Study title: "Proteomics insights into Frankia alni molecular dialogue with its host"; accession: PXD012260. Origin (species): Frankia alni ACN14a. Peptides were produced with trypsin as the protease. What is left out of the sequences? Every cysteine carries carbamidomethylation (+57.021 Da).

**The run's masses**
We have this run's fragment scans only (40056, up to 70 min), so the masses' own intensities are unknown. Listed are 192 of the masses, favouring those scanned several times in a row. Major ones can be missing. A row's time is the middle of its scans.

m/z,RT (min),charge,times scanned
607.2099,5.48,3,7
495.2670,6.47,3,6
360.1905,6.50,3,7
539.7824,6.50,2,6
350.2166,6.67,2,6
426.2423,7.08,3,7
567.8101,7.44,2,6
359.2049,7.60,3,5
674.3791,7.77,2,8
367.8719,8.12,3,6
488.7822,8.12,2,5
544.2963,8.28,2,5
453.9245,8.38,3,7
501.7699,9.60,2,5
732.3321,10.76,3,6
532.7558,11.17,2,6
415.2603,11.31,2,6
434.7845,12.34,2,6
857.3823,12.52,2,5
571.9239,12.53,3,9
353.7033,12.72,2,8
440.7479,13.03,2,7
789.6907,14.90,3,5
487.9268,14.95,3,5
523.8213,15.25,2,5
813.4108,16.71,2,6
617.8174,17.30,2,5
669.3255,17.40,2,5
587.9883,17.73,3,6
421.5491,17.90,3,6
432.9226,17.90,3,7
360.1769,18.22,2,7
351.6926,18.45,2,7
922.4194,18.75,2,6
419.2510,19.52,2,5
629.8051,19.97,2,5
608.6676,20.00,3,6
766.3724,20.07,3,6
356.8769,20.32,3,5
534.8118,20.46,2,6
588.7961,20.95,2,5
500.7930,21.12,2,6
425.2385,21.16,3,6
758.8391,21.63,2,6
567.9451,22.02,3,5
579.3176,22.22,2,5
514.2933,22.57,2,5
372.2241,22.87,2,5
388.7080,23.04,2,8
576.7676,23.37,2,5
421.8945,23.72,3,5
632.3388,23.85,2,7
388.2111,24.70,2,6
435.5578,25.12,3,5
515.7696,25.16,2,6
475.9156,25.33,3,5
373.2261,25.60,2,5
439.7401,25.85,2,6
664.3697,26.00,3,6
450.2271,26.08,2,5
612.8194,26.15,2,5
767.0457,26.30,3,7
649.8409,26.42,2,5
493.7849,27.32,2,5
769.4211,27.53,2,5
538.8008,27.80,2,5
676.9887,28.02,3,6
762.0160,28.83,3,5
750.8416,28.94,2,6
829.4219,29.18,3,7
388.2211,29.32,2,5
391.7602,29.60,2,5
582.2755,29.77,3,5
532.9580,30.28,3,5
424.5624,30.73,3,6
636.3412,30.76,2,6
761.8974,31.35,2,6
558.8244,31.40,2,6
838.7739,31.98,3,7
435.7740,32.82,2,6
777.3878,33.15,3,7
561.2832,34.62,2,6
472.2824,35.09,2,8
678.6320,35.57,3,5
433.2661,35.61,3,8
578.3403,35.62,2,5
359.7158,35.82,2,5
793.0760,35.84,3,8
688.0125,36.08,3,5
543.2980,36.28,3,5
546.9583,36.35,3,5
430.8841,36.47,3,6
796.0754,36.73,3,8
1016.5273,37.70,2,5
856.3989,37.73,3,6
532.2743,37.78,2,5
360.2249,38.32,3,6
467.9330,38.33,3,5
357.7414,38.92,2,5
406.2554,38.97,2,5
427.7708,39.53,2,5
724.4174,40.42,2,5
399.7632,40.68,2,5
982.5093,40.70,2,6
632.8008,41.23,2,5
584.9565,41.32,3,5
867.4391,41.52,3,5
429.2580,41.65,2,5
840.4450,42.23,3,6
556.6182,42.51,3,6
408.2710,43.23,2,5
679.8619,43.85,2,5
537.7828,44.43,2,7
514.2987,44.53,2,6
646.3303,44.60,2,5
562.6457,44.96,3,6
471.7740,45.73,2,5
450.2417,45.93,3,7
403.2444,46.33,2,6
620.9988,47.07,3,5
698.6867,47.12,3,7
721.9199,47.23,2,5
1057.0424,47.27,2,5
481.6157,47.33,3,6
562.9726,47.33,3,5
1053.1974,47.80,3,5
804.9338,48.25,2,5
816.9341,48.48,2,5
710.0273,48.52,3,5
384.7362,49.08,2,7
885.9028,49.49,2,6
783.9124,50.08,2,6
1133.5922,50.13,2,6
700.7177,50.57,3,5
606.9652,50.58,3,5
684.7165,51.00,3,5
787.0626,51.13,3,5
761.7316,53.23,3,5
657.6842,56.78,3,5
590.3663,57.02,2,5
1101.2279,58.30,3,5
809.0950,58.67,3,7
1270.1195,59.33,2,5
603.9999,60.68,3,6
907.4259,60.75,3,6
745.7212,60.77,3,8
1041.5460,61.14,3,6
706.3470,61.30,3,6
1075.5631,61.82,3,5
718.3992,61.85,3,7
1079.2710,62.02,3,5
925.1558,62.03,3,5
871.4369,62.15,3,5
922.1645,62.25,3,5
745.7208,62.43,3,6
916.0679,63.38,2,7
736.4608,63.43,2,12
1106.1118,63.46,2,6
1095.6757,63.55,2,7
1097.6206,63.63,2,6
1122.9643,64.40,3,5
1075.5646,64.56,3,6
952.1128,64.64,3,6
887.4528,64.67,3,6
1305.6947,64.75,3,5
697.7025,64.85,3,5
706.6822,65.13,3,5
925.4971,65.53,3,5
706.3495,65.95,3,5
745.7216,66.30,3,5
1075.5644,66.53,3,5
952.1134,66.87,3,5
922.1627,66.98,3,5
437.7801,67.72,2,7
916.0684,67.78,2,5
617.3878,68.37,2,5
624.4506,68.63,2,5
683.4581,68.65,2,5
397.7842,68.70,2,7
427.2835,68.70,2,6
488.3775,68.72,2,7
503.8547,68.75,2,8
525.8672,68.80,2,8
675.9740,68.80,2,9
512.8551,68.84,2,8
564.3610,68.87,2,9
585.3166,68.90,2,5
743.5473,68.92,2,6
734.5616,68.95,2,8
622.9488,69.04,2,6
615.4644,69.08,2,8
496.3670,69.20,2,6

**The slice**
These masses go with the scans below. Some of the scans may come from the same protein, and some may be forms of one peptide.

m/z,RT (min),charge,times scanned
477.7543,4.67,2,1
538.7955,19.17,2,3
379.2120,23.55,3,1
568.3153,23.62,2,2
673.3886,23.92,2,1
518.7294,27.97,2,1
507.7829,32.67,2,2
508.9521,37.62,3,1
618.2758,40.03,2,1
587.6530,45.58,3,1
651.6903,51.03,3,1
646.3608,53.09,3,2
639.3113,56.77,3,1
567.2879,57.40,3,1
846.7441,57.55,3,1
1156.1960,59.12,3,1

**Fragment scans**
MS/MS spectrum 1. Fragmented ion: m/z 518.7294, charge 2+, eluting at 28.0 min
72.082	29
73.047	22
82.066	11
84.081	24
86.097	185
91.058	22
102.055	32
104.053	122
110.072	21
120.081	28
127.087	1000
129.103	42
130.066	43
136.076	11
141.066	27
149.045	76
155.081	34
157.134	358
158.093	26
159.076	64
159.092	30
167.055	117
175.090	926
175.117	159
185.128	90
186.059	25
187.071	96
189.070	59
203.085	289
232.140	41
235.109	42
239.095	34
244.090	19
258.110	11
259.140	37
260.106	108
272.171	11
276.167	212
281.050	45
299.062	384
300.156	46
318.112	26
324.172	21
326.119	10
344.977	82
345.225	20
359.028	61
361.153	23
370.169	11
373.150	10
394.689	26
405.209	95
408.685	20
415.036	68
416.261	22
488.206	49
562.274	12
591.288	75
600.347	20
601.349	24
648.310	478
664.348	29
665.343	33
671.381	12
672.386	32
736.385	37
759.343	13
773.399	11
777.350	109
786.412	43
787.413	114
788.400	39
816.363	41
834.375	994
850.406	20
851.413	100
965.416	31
Sequences that fit: {"AMGEGWETR": "99%"}
From: Probable allantoicase (alc, Q0RQQ6)
Ion assignments: 834.38 (y7), 175.09 (a2), 648.31 (y5), 203.09 (b2), 276.17 (y2), 175.12 (y1), 104.05 (Imm-M), 777.35 (y6), 260.11 (b3), 187.07 (internal GE), 405.21 (y3), 591.29 (y4), 159.08 (internal GE-CO), 189.07 (internal MG), 816.36 (y7-H2O), 259.14 (y2-NH3), 102.06 (Imm-E), 965.42 (y8), 159.09 (Imm-W), 158.09 (y1-NH3), 318.11 (internal MGE), 408.69 (y7-H2O(2+)), 759.34 (y6-H2O), 373.15 (internal EGW)
Looks chimeric with: AIDAM[Oxidation]TAIGR [z=2] - 185.13 (b2), 232.14 (y2), 300.16 (b3), 345.23 (y3), 416.26 (y4), 664.35 (y6), 850.41 (y8)

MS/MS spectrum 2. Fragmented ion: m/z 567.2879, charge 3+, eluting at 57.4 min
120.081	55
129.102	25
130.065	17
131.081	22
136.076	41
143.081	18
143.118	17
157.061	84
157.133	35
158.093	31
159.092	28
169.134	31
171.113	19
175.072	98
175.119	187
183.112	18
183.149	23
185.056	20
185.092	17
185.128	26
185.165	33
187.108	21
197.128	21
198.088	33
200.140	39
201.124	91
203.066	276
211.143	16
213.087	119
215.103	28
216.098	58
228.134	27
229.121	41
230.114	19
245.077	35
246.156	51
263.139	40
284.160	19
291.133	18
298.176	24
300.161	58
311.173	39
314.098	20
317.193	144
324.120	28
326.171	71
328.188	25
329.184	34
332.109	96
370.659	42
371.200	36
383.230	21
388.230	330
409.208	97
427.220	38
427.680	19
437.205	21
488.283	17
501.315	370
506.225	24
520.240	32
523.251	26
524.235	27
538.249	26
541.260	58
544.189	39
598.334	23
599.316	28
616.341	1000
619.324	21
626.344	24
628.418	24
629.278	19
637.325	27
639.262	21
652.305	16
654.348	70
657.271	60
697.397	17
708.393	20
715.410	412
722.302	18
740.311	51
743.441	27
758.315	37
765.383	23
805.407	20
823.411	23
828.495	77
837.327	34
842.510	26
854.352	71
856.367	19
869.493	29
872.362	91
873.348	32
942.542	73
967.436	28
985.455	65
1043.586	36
Sequences that fit: {"SDEPDLTNLVDLAAAR": "99%"}
From: Probable allantoicase (alc, Q0RQQ6)
Ion assignments: 616.34 (y6), 715.41 (y7), 501.32 (y5), 388.23 (y4), 203.07 (b2), 175.12 (y1), 317.19 (y3), 213.09 (internal PD), 175.07 (a2), 332.11 (b3), 872.36 (b8), 828.50 (y8), 942.54 (y9), 854.35 (b8-H2O), 326.17 (internal PDL), 654.35 (internal PDLTNL), 985.46 (b9), 657.27 (b6), 541.26 (internal PDLTN), 216.10 (internal TN), 740.31 (b7-H2O), 246.16 (y2), 200.14 (internal NL-CO), 544.19 (b5), 311.17 (internal LTN-H2O), 427.22 (internal PDLT), 758.32 (b7), 371.20 (y4-NH3), 1043.59 (y10), 245.08 (internal DE), 157.13 (internal LA-CO), 329.18 (internal LTN), 198.09 (internal TN-H2O), 158.09 (y1-NH3), 967.44 (b9-H2O), 215.10 (internal VD), 599.32 (y6-NH3), 228.13 (internal NL), 185.13 (internal LA), 328.19 (internal LVD), 598.33 (y6-H2O), 187.11 (internal VD-CO), 639.26 (b6-H2O), 185.06 (b2-H2O), 314.10 (b3-H2O), 629.28 (a6), 143.08 (internal AA), 185.09 (internal PD-CO), 697.40 (y7-H2O)

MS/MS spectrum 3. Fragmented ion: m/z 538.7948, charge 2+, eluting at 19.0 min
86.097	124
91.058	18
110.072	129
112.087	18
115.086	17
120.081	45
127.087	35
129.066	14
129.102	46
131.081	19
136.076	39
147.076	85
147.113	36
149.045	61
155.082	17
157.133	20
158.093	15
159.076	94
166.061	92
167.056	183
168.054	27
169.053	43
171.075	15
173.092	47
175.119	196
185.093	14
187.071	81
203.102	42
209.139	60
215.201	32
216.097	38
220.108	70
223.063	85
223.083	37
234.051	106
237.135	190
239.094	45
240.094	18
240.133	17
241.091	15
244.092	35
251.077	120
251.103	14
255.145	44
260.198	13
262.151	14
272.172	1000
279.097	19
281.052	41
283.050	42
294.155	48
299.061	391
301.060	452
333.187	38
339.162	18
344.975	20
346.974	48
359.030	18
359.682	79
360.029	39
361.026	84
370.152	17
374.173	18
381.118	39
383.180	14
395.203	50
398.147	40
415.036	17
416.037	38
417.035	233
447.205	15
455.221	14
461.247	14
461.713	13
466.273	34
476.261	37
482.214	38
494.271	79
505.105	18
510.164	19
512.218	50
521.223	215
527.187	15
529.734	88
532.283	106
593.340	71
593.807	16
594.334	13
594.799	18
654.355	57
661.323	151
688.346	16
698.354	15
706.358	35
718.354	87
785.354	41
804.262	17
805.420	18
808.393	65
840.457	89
Sequences that fit: {"VHGTVVPDPR": "99%"}
From: Probable allantoicase (alc, Q0RQQ6)
Ion assignments: 272.17 (y2), 175.12 (y1), 237.14 (b2), 110.07 (Imm-H), 840.46 (y8), 494.27 (b5), 593.34 (b6), 209.14 (a2), 395.20 (b4), 294.16 (b3), 255.15 (y2-NH3), 333.19 (y6-NH3(2+)), 476.26 (b5-H2O), 112.09 (Imm-R-NH3), 805.42 (b8), 158.09 (y1-NH3)

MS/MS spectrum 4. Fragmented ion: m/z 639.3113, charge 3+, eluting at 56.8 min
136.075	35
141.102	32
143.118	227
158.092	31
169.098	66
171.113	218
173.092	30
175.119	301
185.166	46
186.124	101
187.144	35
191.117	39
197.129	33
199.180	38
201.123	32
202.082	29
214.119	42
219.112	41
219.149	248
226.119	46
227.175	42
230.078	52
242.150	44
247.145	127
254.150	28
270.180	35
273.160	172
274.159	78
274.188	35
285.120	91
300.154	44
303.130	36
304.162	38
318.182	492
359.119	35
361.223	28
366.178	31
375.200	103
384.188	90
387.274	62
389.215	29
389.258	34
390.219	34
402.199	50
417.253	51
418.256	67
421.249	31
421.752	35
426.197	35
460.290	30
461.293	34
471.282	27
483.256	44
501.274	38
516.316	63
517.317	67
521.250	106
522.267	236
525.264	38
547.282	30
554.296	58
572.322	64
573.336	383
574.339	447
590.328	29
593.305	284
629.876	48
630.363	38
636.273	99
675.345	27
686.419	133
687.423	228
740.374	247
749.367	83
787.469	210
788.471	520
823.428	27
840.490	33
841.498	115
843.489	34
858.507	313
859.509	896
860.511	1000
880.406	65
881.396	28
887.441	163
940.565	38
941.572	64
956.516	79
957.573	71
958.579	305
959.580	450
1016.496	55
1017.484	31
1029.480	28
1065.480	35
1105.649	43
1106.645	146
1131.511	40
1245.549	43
Sequences that fit: {"SGGTVVAVNDEFFAFAER": "99%"}
From: Probable allantoicase (alc, Q0RQQ6)
Ion assignments: 175.12 (y1), 593.31 (y5), 740.37 (y6), 522.27 (y4), 887.44 (y7), 375.20 (y3), 285.12 (b4-H2O), 384.19 (b5-H2O), 554.30 (b7-H2O), 402.20 (b5), 483.26 (b6-H2O), 1245.55 (y10), 1131.51 (y9), 304.16 (y2), 303.13 (b4), 158.09 (y1-NH3), 202.08 (b3), 1029.48 (b11)
Looks chimeric with: GLFVATIGEIVR [z=2] - 171.11 (b2), 274.19 (y2), 318.18 (b3), 387.27 (y3), 417.25 (b4), 516.32 (y4), 573.34 (y5), 686.42 (y6), 787.47 (y7), 858.51 (y8), 957.57 (y9)

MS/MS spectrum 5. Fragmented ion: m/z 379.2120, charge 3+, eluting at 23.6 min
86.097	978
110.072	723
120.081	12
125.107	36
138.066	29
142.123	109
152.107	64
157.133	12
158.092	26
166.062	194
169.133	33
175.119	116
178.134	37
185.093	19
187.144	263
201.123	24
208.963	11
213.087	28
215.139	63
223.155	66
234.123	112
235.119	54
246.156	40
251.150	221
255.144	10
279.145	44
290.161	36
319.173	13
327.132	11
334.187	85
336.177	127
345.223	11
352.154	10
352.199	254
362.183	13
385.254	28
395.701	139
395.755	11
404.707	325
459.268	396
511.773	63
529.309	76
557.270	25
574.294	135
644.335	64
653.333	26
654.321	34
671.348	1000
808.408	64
Sequences that fit: {"LTIHPDGGVAR": "99%"}
From: Probable allantoicase (alc, Q0RQQ6)
Ion assignments: 671.35 (y7), 86.10 (Imm-L/I), 110.07 (Imm-H), 459.27 (y5), 404.71 (y8(2+)), 187.14 (a2), 352.20 (internal TIH), 251.15 (internal IH), 395.70 (y8-H2O(2+)), 574.29 (y6), 336.18 (y7(2+)), 175.12 (y1), 334.19 (internal TIH-H2O), 223.16 (internal IH-CO), 808.41 (y8), 511.77 (y10(2+)), 215.14 (b2), 235.12 (internal HP), 246.16 (y2), 654.32 (y7-NH3), 213.09 (internal PD), 158.09 (y1-NH3), 653.33 (y7-H2O), 557.27 (y6-NH3), 185.09 (internal PD-CO), 327.13 (internal PDGG), 345.22 (y3)

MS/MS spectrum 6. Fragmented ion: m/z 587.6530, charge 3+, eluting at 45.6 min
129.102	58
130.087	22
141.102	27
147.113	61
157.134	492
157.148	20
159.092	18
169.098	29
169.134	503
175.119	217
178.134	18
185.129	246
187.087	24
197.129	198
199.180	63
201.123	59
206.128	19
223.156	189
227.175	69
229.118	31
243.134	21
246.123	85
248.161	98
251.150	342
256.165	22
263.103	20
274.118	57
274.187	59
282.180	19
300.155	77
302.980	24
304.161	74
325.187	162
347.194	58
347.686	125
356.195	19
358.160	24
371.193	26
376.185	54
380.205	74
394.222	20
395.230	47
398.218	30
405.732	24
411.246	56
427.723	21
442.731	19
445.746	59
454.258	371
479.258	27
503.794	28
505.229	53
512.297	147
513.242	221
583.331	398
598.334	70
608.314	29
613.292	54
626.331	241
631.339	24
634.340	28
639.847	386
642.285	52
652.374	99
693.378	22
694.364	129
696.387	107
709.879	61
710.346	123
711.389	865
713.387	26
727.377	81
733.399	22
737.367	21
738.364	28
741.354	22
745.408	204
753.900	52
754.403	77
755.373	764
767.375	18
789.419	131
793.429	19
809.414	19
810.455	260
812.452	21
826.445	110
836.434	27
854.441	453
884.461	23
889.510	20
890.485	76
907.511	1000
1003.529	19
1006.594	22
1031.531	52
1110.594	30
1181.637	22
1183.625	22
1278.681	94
Sequences that fit: {"HLFDLEVPVQATHVR": "99%"}
From: Probable allantoicase (alc, Q0RQQ6)
Ion assignments: 907.51 (y8), 711.39 (y6), 755.37 (b6), 169.13 (internal VP-CO), 854.44 (b7), 583.33 (y5), 454.26 (y8(2+)), 251.15 (b2), 810.46 (y7), 626.33 (b5), 513.24 (b4), 175.12 (y1), 197.13 (internal VP), 223.16 (a2), 325.19 (internal PVQ), 512.30 (y4), 694.36 (y6-NH3), 347.69 (y6-NH3(2+)), 826.45 (a7), 727.38 (a6), 890.49 (y8-NH3), 380.21 (b3-H2O), 598.33 (a5), 274.19 (y2), 201.12 (internal DL-CO), 445.75 (y8-NH3(2+)), 347.19 (y6-H2O(2+)), 411.25 (y3), 376.19 (internal LFD), 505.23 (internal FDLE), 229.12 (internal DL), 398.22 (b3), 608.31 (b5-H2O), 503.79 (y9(2+)), 836.43 (b7-H2O), 358.16 (internal DLE), 405.73 (y7(2+)), 693.38 (y6-H2O), 243.13 (internal LE), 427.72 (b7(2+)), 812.45 (y14(2+)), 737.37 (b6-H2O), 263.10 (internal FD), 394.22 (y3-NH3), 793.43 (y7-NH3), 356.20 (y6(2+)), 206.13 (y3(2+))
Looks chimeric with: ALADLPAAERPYVFTK [z=3] - 147.11 (y1), 185.13 (b2), 248.16 (y2), 256.17 (b3), 371.19 (b4), 395.23 (y3), 1110.59 (y9), 1181.64 (y10), 1278.68 (y11)

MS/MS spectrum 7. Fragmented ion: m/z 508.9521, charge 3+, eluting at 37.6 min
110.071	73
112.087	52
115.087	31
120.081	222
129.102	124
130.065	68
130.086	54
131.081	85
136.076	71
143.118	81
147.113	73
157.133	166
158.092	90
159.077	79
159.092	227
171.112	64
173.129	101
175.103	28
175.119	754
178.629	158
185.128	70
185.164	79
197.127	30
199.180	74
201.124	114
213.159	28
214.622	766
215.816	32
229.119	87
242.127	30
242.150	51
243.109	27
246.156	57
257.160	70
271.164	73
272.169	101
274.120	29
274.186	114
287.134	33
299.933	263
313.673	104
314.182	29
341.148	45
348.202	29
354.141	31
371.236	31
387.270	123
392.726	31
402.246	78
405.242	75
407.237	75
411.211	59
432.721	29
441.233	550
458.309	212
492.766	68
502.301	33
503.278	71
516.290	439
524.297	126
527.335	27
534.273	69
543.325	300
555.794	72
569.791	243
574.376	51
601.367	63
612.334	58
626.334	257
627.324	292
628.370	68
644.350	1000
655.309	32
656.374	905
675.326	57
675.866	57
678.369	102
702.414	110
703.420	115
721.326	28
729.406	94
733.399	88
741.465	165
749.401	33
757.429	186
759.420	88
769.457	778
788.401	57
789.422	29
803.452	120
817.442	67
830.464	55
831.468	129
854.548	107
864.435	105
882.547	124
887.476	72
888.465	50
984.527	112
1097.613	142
Sequences that fit: {"RRDLPGADWAIVR": "99%"}
From: Probable allantoicase (alc, Q0RQQ6)
Ion assignments: 214.62 (b3(2+)), 175.12 (y1), 441.23 (b8(2+)), 626.33 (b11(2+)), 569.79 (b10(2+)), 159.09 (Imm-W), 458.31 (y4), 1097.61 (y10), 524.30 (b4-NH3), 387.27 (y3), 274.19 (y2), 984.53 (y9), 864.44 (b8-NH3), 678.37 (b6-NH3), 158.09 (y1-NH3), 759.42 (y6), 271.16 (b4(2+)), 887.48 (y8), 503.28 (prec-NH3(3+)), 257.16 (y2-NH3), 534.27 (b9(2+)), 492.77 (y9(2+)), 411.21 (b3-NH3), 675.87 (b12(2+)), 112.09 (Imm-R-NH3), 341.15 (internal PGAD), 749.40 (b7-NH3), 314.18 (y5-NH3(2+)), 348.20 (b6(2+)), 432.72 (b8-NH3(2+))
Looks chimeric with: LRTVGELIQNQVR [z=3] - 402.25 (y3), 516.29 (y4), 644.35 (y5), 656.37 (b6), 757.43 (y6), 769.46 (b7), 882.55 (b8)

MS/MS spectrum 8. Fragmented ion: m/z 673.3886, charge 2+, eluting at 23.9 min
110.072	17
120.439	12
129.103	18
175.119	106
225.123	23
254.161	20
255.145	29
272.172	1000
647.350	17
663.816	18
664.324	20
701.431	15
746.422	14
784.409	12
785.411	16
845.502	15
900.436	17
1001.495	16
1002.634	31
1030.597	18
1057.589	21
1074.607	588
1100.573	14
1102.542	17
Against scan 3, the neutral mass is about 269.19 Da heavier. Shared peaks include scan 3's y1 and y2. Shifted by that mass: scan 3's b8 to 1074.61 (b10 here).
Sequences that fit: {"LRVHGTVVPDPR": "60%"}
From: Probable allantoicase (alc, Q0RQQ6), if the peptide is right
Ion assignments: 272.17 (y2), 1074.61 (b10), 175.12 (y1), 255.15 (y2-NH3), 1057.59 (b10-NH3), 254.16 (y2-H2O), 110.07 (Imm-H), 647.35 (b6-NH3), 845.50 (b8-NH3), 746.42 (b7-NH3)

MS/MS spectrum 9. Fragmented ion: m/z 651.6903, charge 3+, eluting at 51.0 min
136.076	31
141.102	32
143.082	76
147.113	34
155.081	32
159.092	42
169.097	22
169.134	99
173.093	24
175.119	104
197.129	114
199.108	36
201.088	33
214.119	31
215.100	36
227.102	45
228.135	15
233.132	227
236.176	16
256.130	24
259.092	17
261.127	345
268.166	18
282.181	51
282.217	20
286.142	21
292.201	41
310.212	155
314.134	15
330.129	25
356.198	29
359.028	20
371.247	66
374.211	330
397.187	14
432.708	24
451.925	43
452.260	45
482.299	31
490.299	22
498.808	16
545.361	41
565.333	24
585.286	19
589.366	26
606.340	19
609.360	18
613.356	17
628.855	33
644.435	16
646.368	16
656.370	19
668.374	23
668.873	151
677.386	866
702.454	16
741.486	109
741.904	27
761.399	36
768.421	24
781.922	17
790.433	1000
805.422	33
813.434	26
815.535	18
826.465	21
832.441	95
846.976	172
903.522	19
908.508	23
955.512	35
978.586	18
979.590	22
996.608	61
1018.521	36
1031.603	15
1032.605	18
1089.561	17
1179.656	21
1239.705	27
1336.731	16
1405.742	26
Sequences that fit: {"M[Oxidation]LLPEPPVVRPGVFTER": "99%"}
From: Probable allantoicase (alc, Q0RQQ6)
Ion assignments: 790.43 (y14(2+)), 677.39 (y12(2+)), 261.13 (b2), 374.21 (b3), 233.13 (a2), 846.98 (y15(2+)), 310.21 (b3-CH4SO), 668.87 (y12-NH3(2+)), 197.13 (b2-CH4SO), 175.12 (y1), 227.10 (internal PE), 199.11 (internal PE-CO), 628.86 (y11(2+)), 805.42 (y7), 155.08 (internal PG), 356.20 (b3-H2O), 741.90 (y13(2+)), 668.37 (y12-H2O(2+)), 903.52 (y16(2+)), 781.92 (y14-NH3(2+)), 1336.73 (y12-NH3)
Looks chimeric with: AAAEELKLEPGTPVTALIK [z=3] - 143.08 (b2), 147.11 (y1), 214.12 (b3), 585.29 (b6), 644.44 (y6), 741.49 (y7), 826.47 (b8), 955.51 (b9), 996.61 (y10)

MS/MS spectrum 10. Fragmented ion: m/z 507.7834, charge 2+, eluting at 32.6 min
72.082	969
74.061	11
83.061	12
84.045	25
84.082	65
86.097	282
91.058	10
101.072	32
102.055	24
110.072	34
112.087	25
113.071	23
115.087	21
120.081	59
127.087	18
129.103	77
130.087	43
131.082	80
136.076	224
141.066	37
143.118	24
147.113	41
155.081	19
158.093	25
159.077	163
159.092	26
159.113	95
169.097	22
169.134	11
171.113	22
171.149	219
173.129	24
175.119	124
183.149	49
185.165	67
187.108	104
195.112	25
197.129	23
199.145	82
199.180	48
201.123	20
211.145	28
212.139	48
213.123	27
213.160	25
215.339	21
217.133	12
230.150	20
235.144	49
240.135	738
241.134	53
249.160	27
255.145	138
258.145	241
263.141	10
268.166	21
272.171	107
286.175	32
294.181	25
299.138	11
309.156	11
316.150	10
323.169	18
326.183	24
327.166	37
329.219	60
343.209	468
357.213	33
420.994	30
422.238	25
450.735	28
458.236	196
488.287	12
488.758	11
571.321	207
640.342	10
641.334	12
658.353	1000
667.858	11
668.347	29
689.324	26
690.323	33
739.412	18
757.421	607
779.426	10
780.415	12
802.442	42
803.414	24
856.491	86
Sequences that fit: {"ASVVSLDAPR": "99%"}
From: Probable allantoicase (alc, Q0RQQ6)
Ion assignments: 658.35 (y6), 72.08 (Imm-V), 240.14 (b3-H2O), 757.42 (y7), 343.21 (y3), 86.10 (Imm-L/I), 258.15 (b3), 171.15 (internal VV-CO), 571.32 (y5), 458.24 (y4), 159.08 (b2), 255.15 (y2-NH3), 175.12 (y1), 272.17 (y2), 187.11 (internal SV), 159.11 (internal SV-CO), 856.49 (y8), 199.15 (internal VV), 131.08 (a2), 329.22 (a4), 141.07 (b2-H2O), 357.21 (b4), 286.18 (internal SVV), 112.09 (Imm-R-NH3), 158.09 (y1-NH3), 173.13 (internal SL-CO), 326.18 (y3-NH3), 169.10 (internal AP), 268.17 (internal SVV-H2O), 230.15 (a3), 201.12 (internal SL), 739.41 (y7-H2O), 640.34 (y6-H2O), 316.15 (internal SLD)

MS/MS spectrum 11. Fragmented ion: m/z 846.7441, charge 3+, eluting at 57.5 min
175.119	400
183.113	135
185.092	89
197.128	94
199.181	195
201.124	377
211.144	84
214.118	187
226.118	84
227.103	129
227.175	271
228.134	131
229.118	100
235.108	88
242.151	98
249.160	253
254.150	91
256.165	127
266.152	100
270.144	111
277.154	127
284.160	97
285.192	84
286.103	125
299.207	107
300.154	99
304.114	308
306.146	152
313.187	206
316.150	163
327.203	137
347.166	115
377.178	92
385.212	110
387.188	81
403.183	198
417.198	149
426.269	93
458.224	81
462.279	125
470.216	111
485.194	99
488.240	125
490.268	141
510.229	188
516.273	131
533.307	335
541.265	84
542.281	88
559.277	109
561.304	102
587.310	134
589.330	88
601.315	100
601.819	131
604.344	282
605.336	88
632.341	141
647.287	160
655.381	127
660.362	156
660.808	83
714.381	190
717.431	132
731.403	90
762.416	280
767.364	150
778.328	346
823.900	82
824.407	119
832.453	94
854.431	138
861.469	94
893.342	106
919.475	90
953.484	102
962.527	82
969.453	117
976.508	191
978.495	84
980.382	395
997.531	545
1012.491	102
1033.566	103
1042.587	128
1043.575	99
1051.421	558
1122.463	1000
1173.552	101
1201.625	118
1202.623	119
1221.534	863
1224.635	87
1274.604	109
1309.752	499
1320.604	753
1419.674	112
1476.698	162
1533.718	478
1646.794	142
Sequences that fit: {"VTSDLAAAYLGGVVVAASDMHYGDR": "99%"}
From: Probable allantoicase (alc, Q0RQQ6)
Ion assignments: 1122.46 (y10), 1221.53 (y11), 1320.60 (y12), 1051.42 (y9), 1533.72 (y15), 175.12 (y1), 980.38 (y8), 201.12 (b2), 778.33 (y6), 304.11 (internal TSD), 249.16 (internal YL-CO), 313.19 (internal GGVV), 403.18 (b4), 510.23 (y4), 214.12 (internal AAA), 316.15 (internal SDL), 1476.70 (y14), 647.29 (y5), 306.15 (internal AAY), 767.36 (y15(2+)), 417.20 (internal TSDL), 1646.79 (y16), 327.20 (internal LAAA), 183.11 (b2-H2O), 587.31 (b6), 228.13 (internal LGG), 516.27 (b5), 277.15 (internal YL), 256.17 (internal LAA), 286.10 (internal TSD-H2O), 824.41 (y16(2+) M+1), 347.17 (y3), 1419.67 (y13), 270.14 (b3-H2O), 893.34 (y7), 1173.55 (b24-H2O(2+)), 229.12 (internal DL), 300.15 (internal DLA), 242.15 (internal VAA), 235.11 (internal AY), 660.81 (y12(2+)), 823.90 (y16(2+)), 387.19 (internal SDLA)

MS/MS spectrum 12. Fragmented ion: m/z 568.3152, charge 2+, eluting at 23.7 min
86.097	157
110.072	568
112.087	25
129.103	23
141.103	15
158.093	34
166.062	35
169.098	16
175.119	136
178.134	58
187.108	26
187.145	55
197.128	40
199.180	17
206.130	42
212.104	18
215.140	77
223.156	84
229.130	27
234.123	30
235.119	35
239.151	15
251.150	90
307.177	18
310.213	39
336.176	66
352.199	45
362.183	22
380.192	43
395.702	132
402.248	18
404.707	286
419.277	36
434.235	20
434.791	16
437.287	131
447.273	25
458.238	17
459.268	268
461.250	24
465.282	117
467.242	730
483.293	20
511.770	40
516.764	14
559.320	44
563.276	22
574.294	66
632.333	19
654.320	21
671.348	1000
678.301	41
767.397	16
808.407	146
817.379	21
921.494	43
Same neutral mass as scan 5, at another charge and at about the same time. The peaks in common include scan 5's y1, y5, y6, y7, y7(2+), y8, y8(2+) and y10(2+).
Sequences that fit: {"LTIHPDGGVAR": "99%"}
From: Probable allantoicase (alc, Q0RQQ6)
Ion assignments: 671.35 (y7), 110.07 (Imm-H), 404.71 (y8(2+)), 459.27 (y5), 86.10 (Imm-L/I), 808.41 (y8), 175.12 (y1), 395.70 (y8-H2O(2+)), 437.29 (a4), 465.28 (b4), 251.15 (internal IH), 223.16 (internal IH-CO), 215.14 (b2), 336.18 (y7(2+)), 574.29 (y6), 187.15 (a2), 352.20 (internal TIH), 921.49 (y9), 511.77 (y10(2+)), 197.13 (b2-H2O), 310.21 (b3-H2O), 235.12 (internal HP), 158.09 (y1-NH3), 229.13 (y2-NH3), 447.27 (b4-H2O), 112.09 (Imm-R-NH3), 461.25 (y9(2+)), 654.32 (y7-NH3), 402.25 (y4)

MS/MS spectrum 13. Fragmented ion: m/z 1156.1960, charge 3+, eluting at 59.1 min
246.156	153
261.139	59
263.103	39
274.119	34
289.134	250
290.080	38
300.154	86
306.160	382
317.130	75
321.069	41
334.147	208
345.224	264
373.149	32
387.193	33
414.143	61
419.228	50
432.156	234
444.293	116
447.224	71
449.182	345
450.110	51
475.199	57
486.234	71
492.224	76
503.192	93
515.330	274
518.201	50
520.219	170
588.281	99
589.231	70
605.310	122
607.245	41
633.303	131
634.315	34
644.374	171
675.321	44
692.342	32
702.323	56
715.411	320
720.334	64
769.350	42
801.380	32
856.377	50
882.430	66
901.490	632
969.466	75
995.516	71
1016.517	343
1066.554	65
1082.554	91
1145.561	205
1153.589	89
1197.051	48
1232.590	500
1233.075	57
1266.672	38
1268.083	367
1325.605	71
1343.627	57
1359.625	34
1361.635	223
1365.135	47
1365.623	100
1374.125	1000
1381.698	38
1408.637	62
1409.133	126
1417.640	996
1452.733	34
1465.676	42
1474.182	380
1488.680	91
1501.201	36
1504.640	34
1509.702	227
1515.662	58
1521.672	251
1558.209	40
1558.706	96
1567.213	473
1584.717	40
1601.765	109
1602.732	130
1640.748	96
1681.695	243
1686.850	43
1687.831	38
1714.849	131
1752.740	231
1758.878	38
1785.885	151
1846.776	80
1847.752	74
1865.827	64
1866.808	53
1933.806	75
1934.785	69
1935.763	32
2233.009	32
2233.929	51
Sequences that fit: {"WFDALSPDAAREELLACCESEDWAEAVVAR": "99%"}
From: Probable allantoicase (alc, Q0RQQ6)
Ion assignments: 1374.13 (y24(2+)), 1417.64 (y25(2+)), 901.49 (y8), 1232.59 (y11), 1567.21 (y28(2+)), 306.16 (a2), 1474.18 (y26(2+)), 1268.08 (y22(2+)), 449.18 (b3), 1016.52 (y9), 715.41 (y7), 515.33 (y5), 345.22 (y3), 1521.67 (y13), 1681.70 (y14), 1752.74 (y15), 1509.70 (y27(2+)), 1361.64 (y12), 1145.56 (y10), 644.37 (y6), 520.22 (b4), 246.16 (y2), 1785.89 (b16), 633.30 (b5), 1714.85 (b15), 1409.13 (y25-NH3(2+)), 605.31 (a5), 444.29 (y4), 1601.77 (b14), 1365.62 (y24-NH3(2+)), 1558.71 (y28-NH3(2+)), 1640.75 (y29(2+)), 1488.68 (b13), 300.15 (internal DAL), 492.22 (a4), 1325.61 (y23(2+)), 486.23 (internal AREE), 447.22 (internal FDAL), 720.33 (b6), 1865.83 (y16), 1408.64 (y25-H2O(2+)), 1343.63 (y12-H2O), 702.32 (b6-H2O), 450.11 (internal CCE), 1197.05 (y20(2+)), 1686.85 (a15), 1465.68 (y26-NH3(2+)), 321.07 (internal CC), 1558.21 (y28-H2O(2+)), 263.10 (internal FD), 290.08 (internal CE), 1501.20 (y27-NH3(2+)), 1359.63 (b12), 1504.64 (y13-NH3), 801.38 (b14(2+)), 692.34 (a6), 373.15 (internal DWA)

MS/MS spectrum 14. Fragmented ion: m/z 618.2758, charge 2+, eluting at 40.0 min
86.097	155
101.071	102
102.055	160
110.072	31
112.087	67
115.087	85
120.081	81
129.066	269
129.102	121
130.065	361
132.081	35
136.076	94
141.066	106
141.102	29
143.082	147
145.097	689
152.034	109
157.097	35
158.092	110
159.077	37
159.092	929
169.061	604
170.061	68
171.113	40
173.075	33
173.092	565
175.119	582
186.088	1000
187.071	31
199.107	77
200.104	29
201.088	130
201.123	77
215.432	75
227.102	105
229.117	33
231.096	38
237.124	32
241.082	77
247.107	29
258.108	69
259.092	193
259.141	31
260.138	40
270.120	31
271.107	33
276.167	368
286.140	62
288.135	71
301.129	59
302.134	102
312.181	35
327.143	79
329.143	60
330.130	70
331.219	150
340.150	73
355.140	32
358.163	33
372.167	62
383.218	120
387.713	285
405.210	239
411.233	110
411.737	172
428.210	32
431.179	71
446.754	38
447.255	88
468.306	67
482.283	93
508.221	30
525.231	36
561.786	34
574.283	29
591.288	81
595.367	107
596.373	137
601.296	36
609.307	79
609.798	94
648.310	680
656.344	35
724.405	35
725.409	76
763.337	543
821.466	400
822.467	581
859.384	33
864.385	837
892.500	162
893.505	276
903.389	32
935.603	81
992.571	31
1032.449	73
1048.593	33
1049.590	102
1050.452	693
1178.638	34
Sequences that fit: {"GQWTDGWETR": "99%"}
From: Probable allantoicase (alc, Q0RQQ6)
Ion assignments: 186.09 (b2), 159.09 (Imm-W), 864.39 (y7), 648.31 (y5), 169.06 (b2-NH3), 175.12 (y1), 763.34 (y6), 276.17 (y2), 405.21 (y3), 102.06 (Imm-E), 158.09 (a2), 101.07 (Imm-Q), 591.29 (y4), 1032.45 (y8-H2O), 288.14 (internal WT), 112.09 (Imm-R-NH3), 372.17 (b3), 260.14 (internal WT-CO), 231.10 (internal ET), 355.14 (b3-NH3), 259.14 (y2-NH3)

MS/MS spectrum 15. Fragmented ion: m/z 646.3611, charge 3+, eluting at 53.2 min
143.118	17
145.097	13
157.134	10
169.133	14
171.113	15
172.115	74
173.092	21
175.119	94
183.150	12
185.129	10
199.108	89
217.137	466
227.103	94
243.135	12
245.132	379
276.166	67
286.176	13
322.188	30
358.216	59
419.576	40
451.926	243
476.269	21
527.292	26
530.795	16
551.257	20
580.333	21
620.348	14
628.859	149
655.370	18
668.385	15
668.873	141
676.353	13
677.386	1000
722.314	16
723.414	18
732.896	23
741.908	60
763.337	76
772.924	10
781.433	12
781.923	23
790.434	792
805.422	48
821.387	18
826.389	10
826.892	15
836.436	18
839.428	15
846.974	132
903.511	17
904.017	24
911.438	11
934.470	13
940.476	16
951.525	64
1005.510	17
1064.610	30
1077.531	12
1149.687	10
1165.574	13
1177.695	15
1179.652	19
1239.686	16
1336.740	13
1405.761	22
Compared with scan 9, this peptide measures about 15.99 Da lighter. The peaks in common include that scan's y1, y7, y11(2+), y12(2+), y13(2+), y14(2+), y15(2+) and y16(2+). Shifted by that mass: scan 9's b2 to 245.13, b3 to 358.22.
Sequences that fit: {"MLLPEPPVVRPGVFTER": "99%"}
From: Probable allantoicase (alc, Q0RQQ6)
Ion assignments: 677.39 (y12(2+)), 790.43 (y14(2+)), 217.14 (a2), 245.13 (b2), 628.86 (y11(2+)), 668.87 (y12-NH3(2+)), 846.97 (y15(2+)), 227.10 (internal PE), 175.12 (y1), 199.11 (internal PE-CO), 741.91 (y13(2+)), 358.22 (b3), 805.42 (y7), 527.29 (y14(3+)), 904.02 (y16(2+) M+1), 781.92 (y14-NH3(2+)), 732.90 (y13-H2O(2+)), 580.33 (y10(2+)), 903.51 (y16(2+)), 530.80 (y9(2+)), 1239.69 (y11-NH3), 668.39 (y12-H2O(2+)), 620.35 (y11-NH3(2+)), 1336.74 (y12-NH3), 781.43 (y14-H2O(2+))
Looks chimeric with: VRGLEPAVELLPDGGDFR [z=3] - 322.19 (y2), 551.26 (y5), 723.41 (b7), 763.34 (y7), 951.53 (b9), 1064.61 (b10), 1177.70 (b11)

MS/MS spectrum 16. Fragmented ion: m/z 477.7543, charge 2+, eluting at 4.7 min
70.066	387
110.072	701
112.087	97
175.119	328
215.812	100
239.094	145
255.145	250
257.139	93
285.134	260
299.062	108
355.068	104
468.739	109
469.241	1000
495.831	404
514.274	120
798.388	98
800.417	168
Sequences that fit: {"HFRGNAPR": "90%"}
From: Probable allantoicase (alc, Q0RQQ6)
Ion assignments: 469.24 (prec-NH3(2+)), 110.07 (Imm-H), 70.07 (Imm-P), 175.12 (y1), 285.13 (b2), 255.15 (y2-NH3), 800.42 (y7-NH3), 514.27 (y5), 112.09 (Imm-R-NH3), 257.14 (a2)

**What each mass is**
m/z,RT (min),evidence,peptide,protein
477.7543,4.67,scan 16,HFRGNAPR,alc
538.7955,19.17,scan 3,VHGTVVPDPR,alc
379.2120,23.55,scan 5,LTIHPDGGVAR,alc
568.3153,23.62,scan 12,LTIHPDGGVAR,alc
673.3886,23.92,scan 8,LRVHGTVVPDPR (uncertain),"alc, if the peptide is right"
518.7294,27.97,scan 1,AMGEGWETR,alc
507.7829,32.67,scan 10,ASVVSLDAPR,alc
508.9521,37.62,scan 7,RRDLPGADWAIVR,alc
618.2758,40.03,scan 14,GQWTDGWETR,alc
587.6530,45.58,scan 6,HLFDLEVPVQATHVR,alc
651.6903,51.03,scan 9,M[Oxidation]LLPEPPVVRPGVFTER,alc
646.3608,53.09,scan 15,MLLPEPPVVRPGVFTER,alc
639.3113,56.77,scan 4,SGGTVVAVNDEFFAFAER,alc
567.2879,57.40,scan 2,SDEPDLTNLVDLAAAR,alc
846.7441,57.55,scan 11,VTSDLAAAYLGGVVVAASDMHYGDR,alc
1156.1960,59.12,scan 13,WFDALSPDAAREELLACCESEDWAEAVVAR,alc

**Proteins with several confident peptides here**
- Scans 1, 2, 3, 4, 5, 6, 7, 9, 10, 11, 12, 13, 14, 15 and 16: 13 peptides of Probable allantoicase (alc, Q0RQQ6). These scans cover residues 15-75, 77-89, 169-179, 182-191, 196-220, 231-239, 268-275, 314-328, 358-387 and 438-447 of its 529 residues. Scan 8 may belong here too.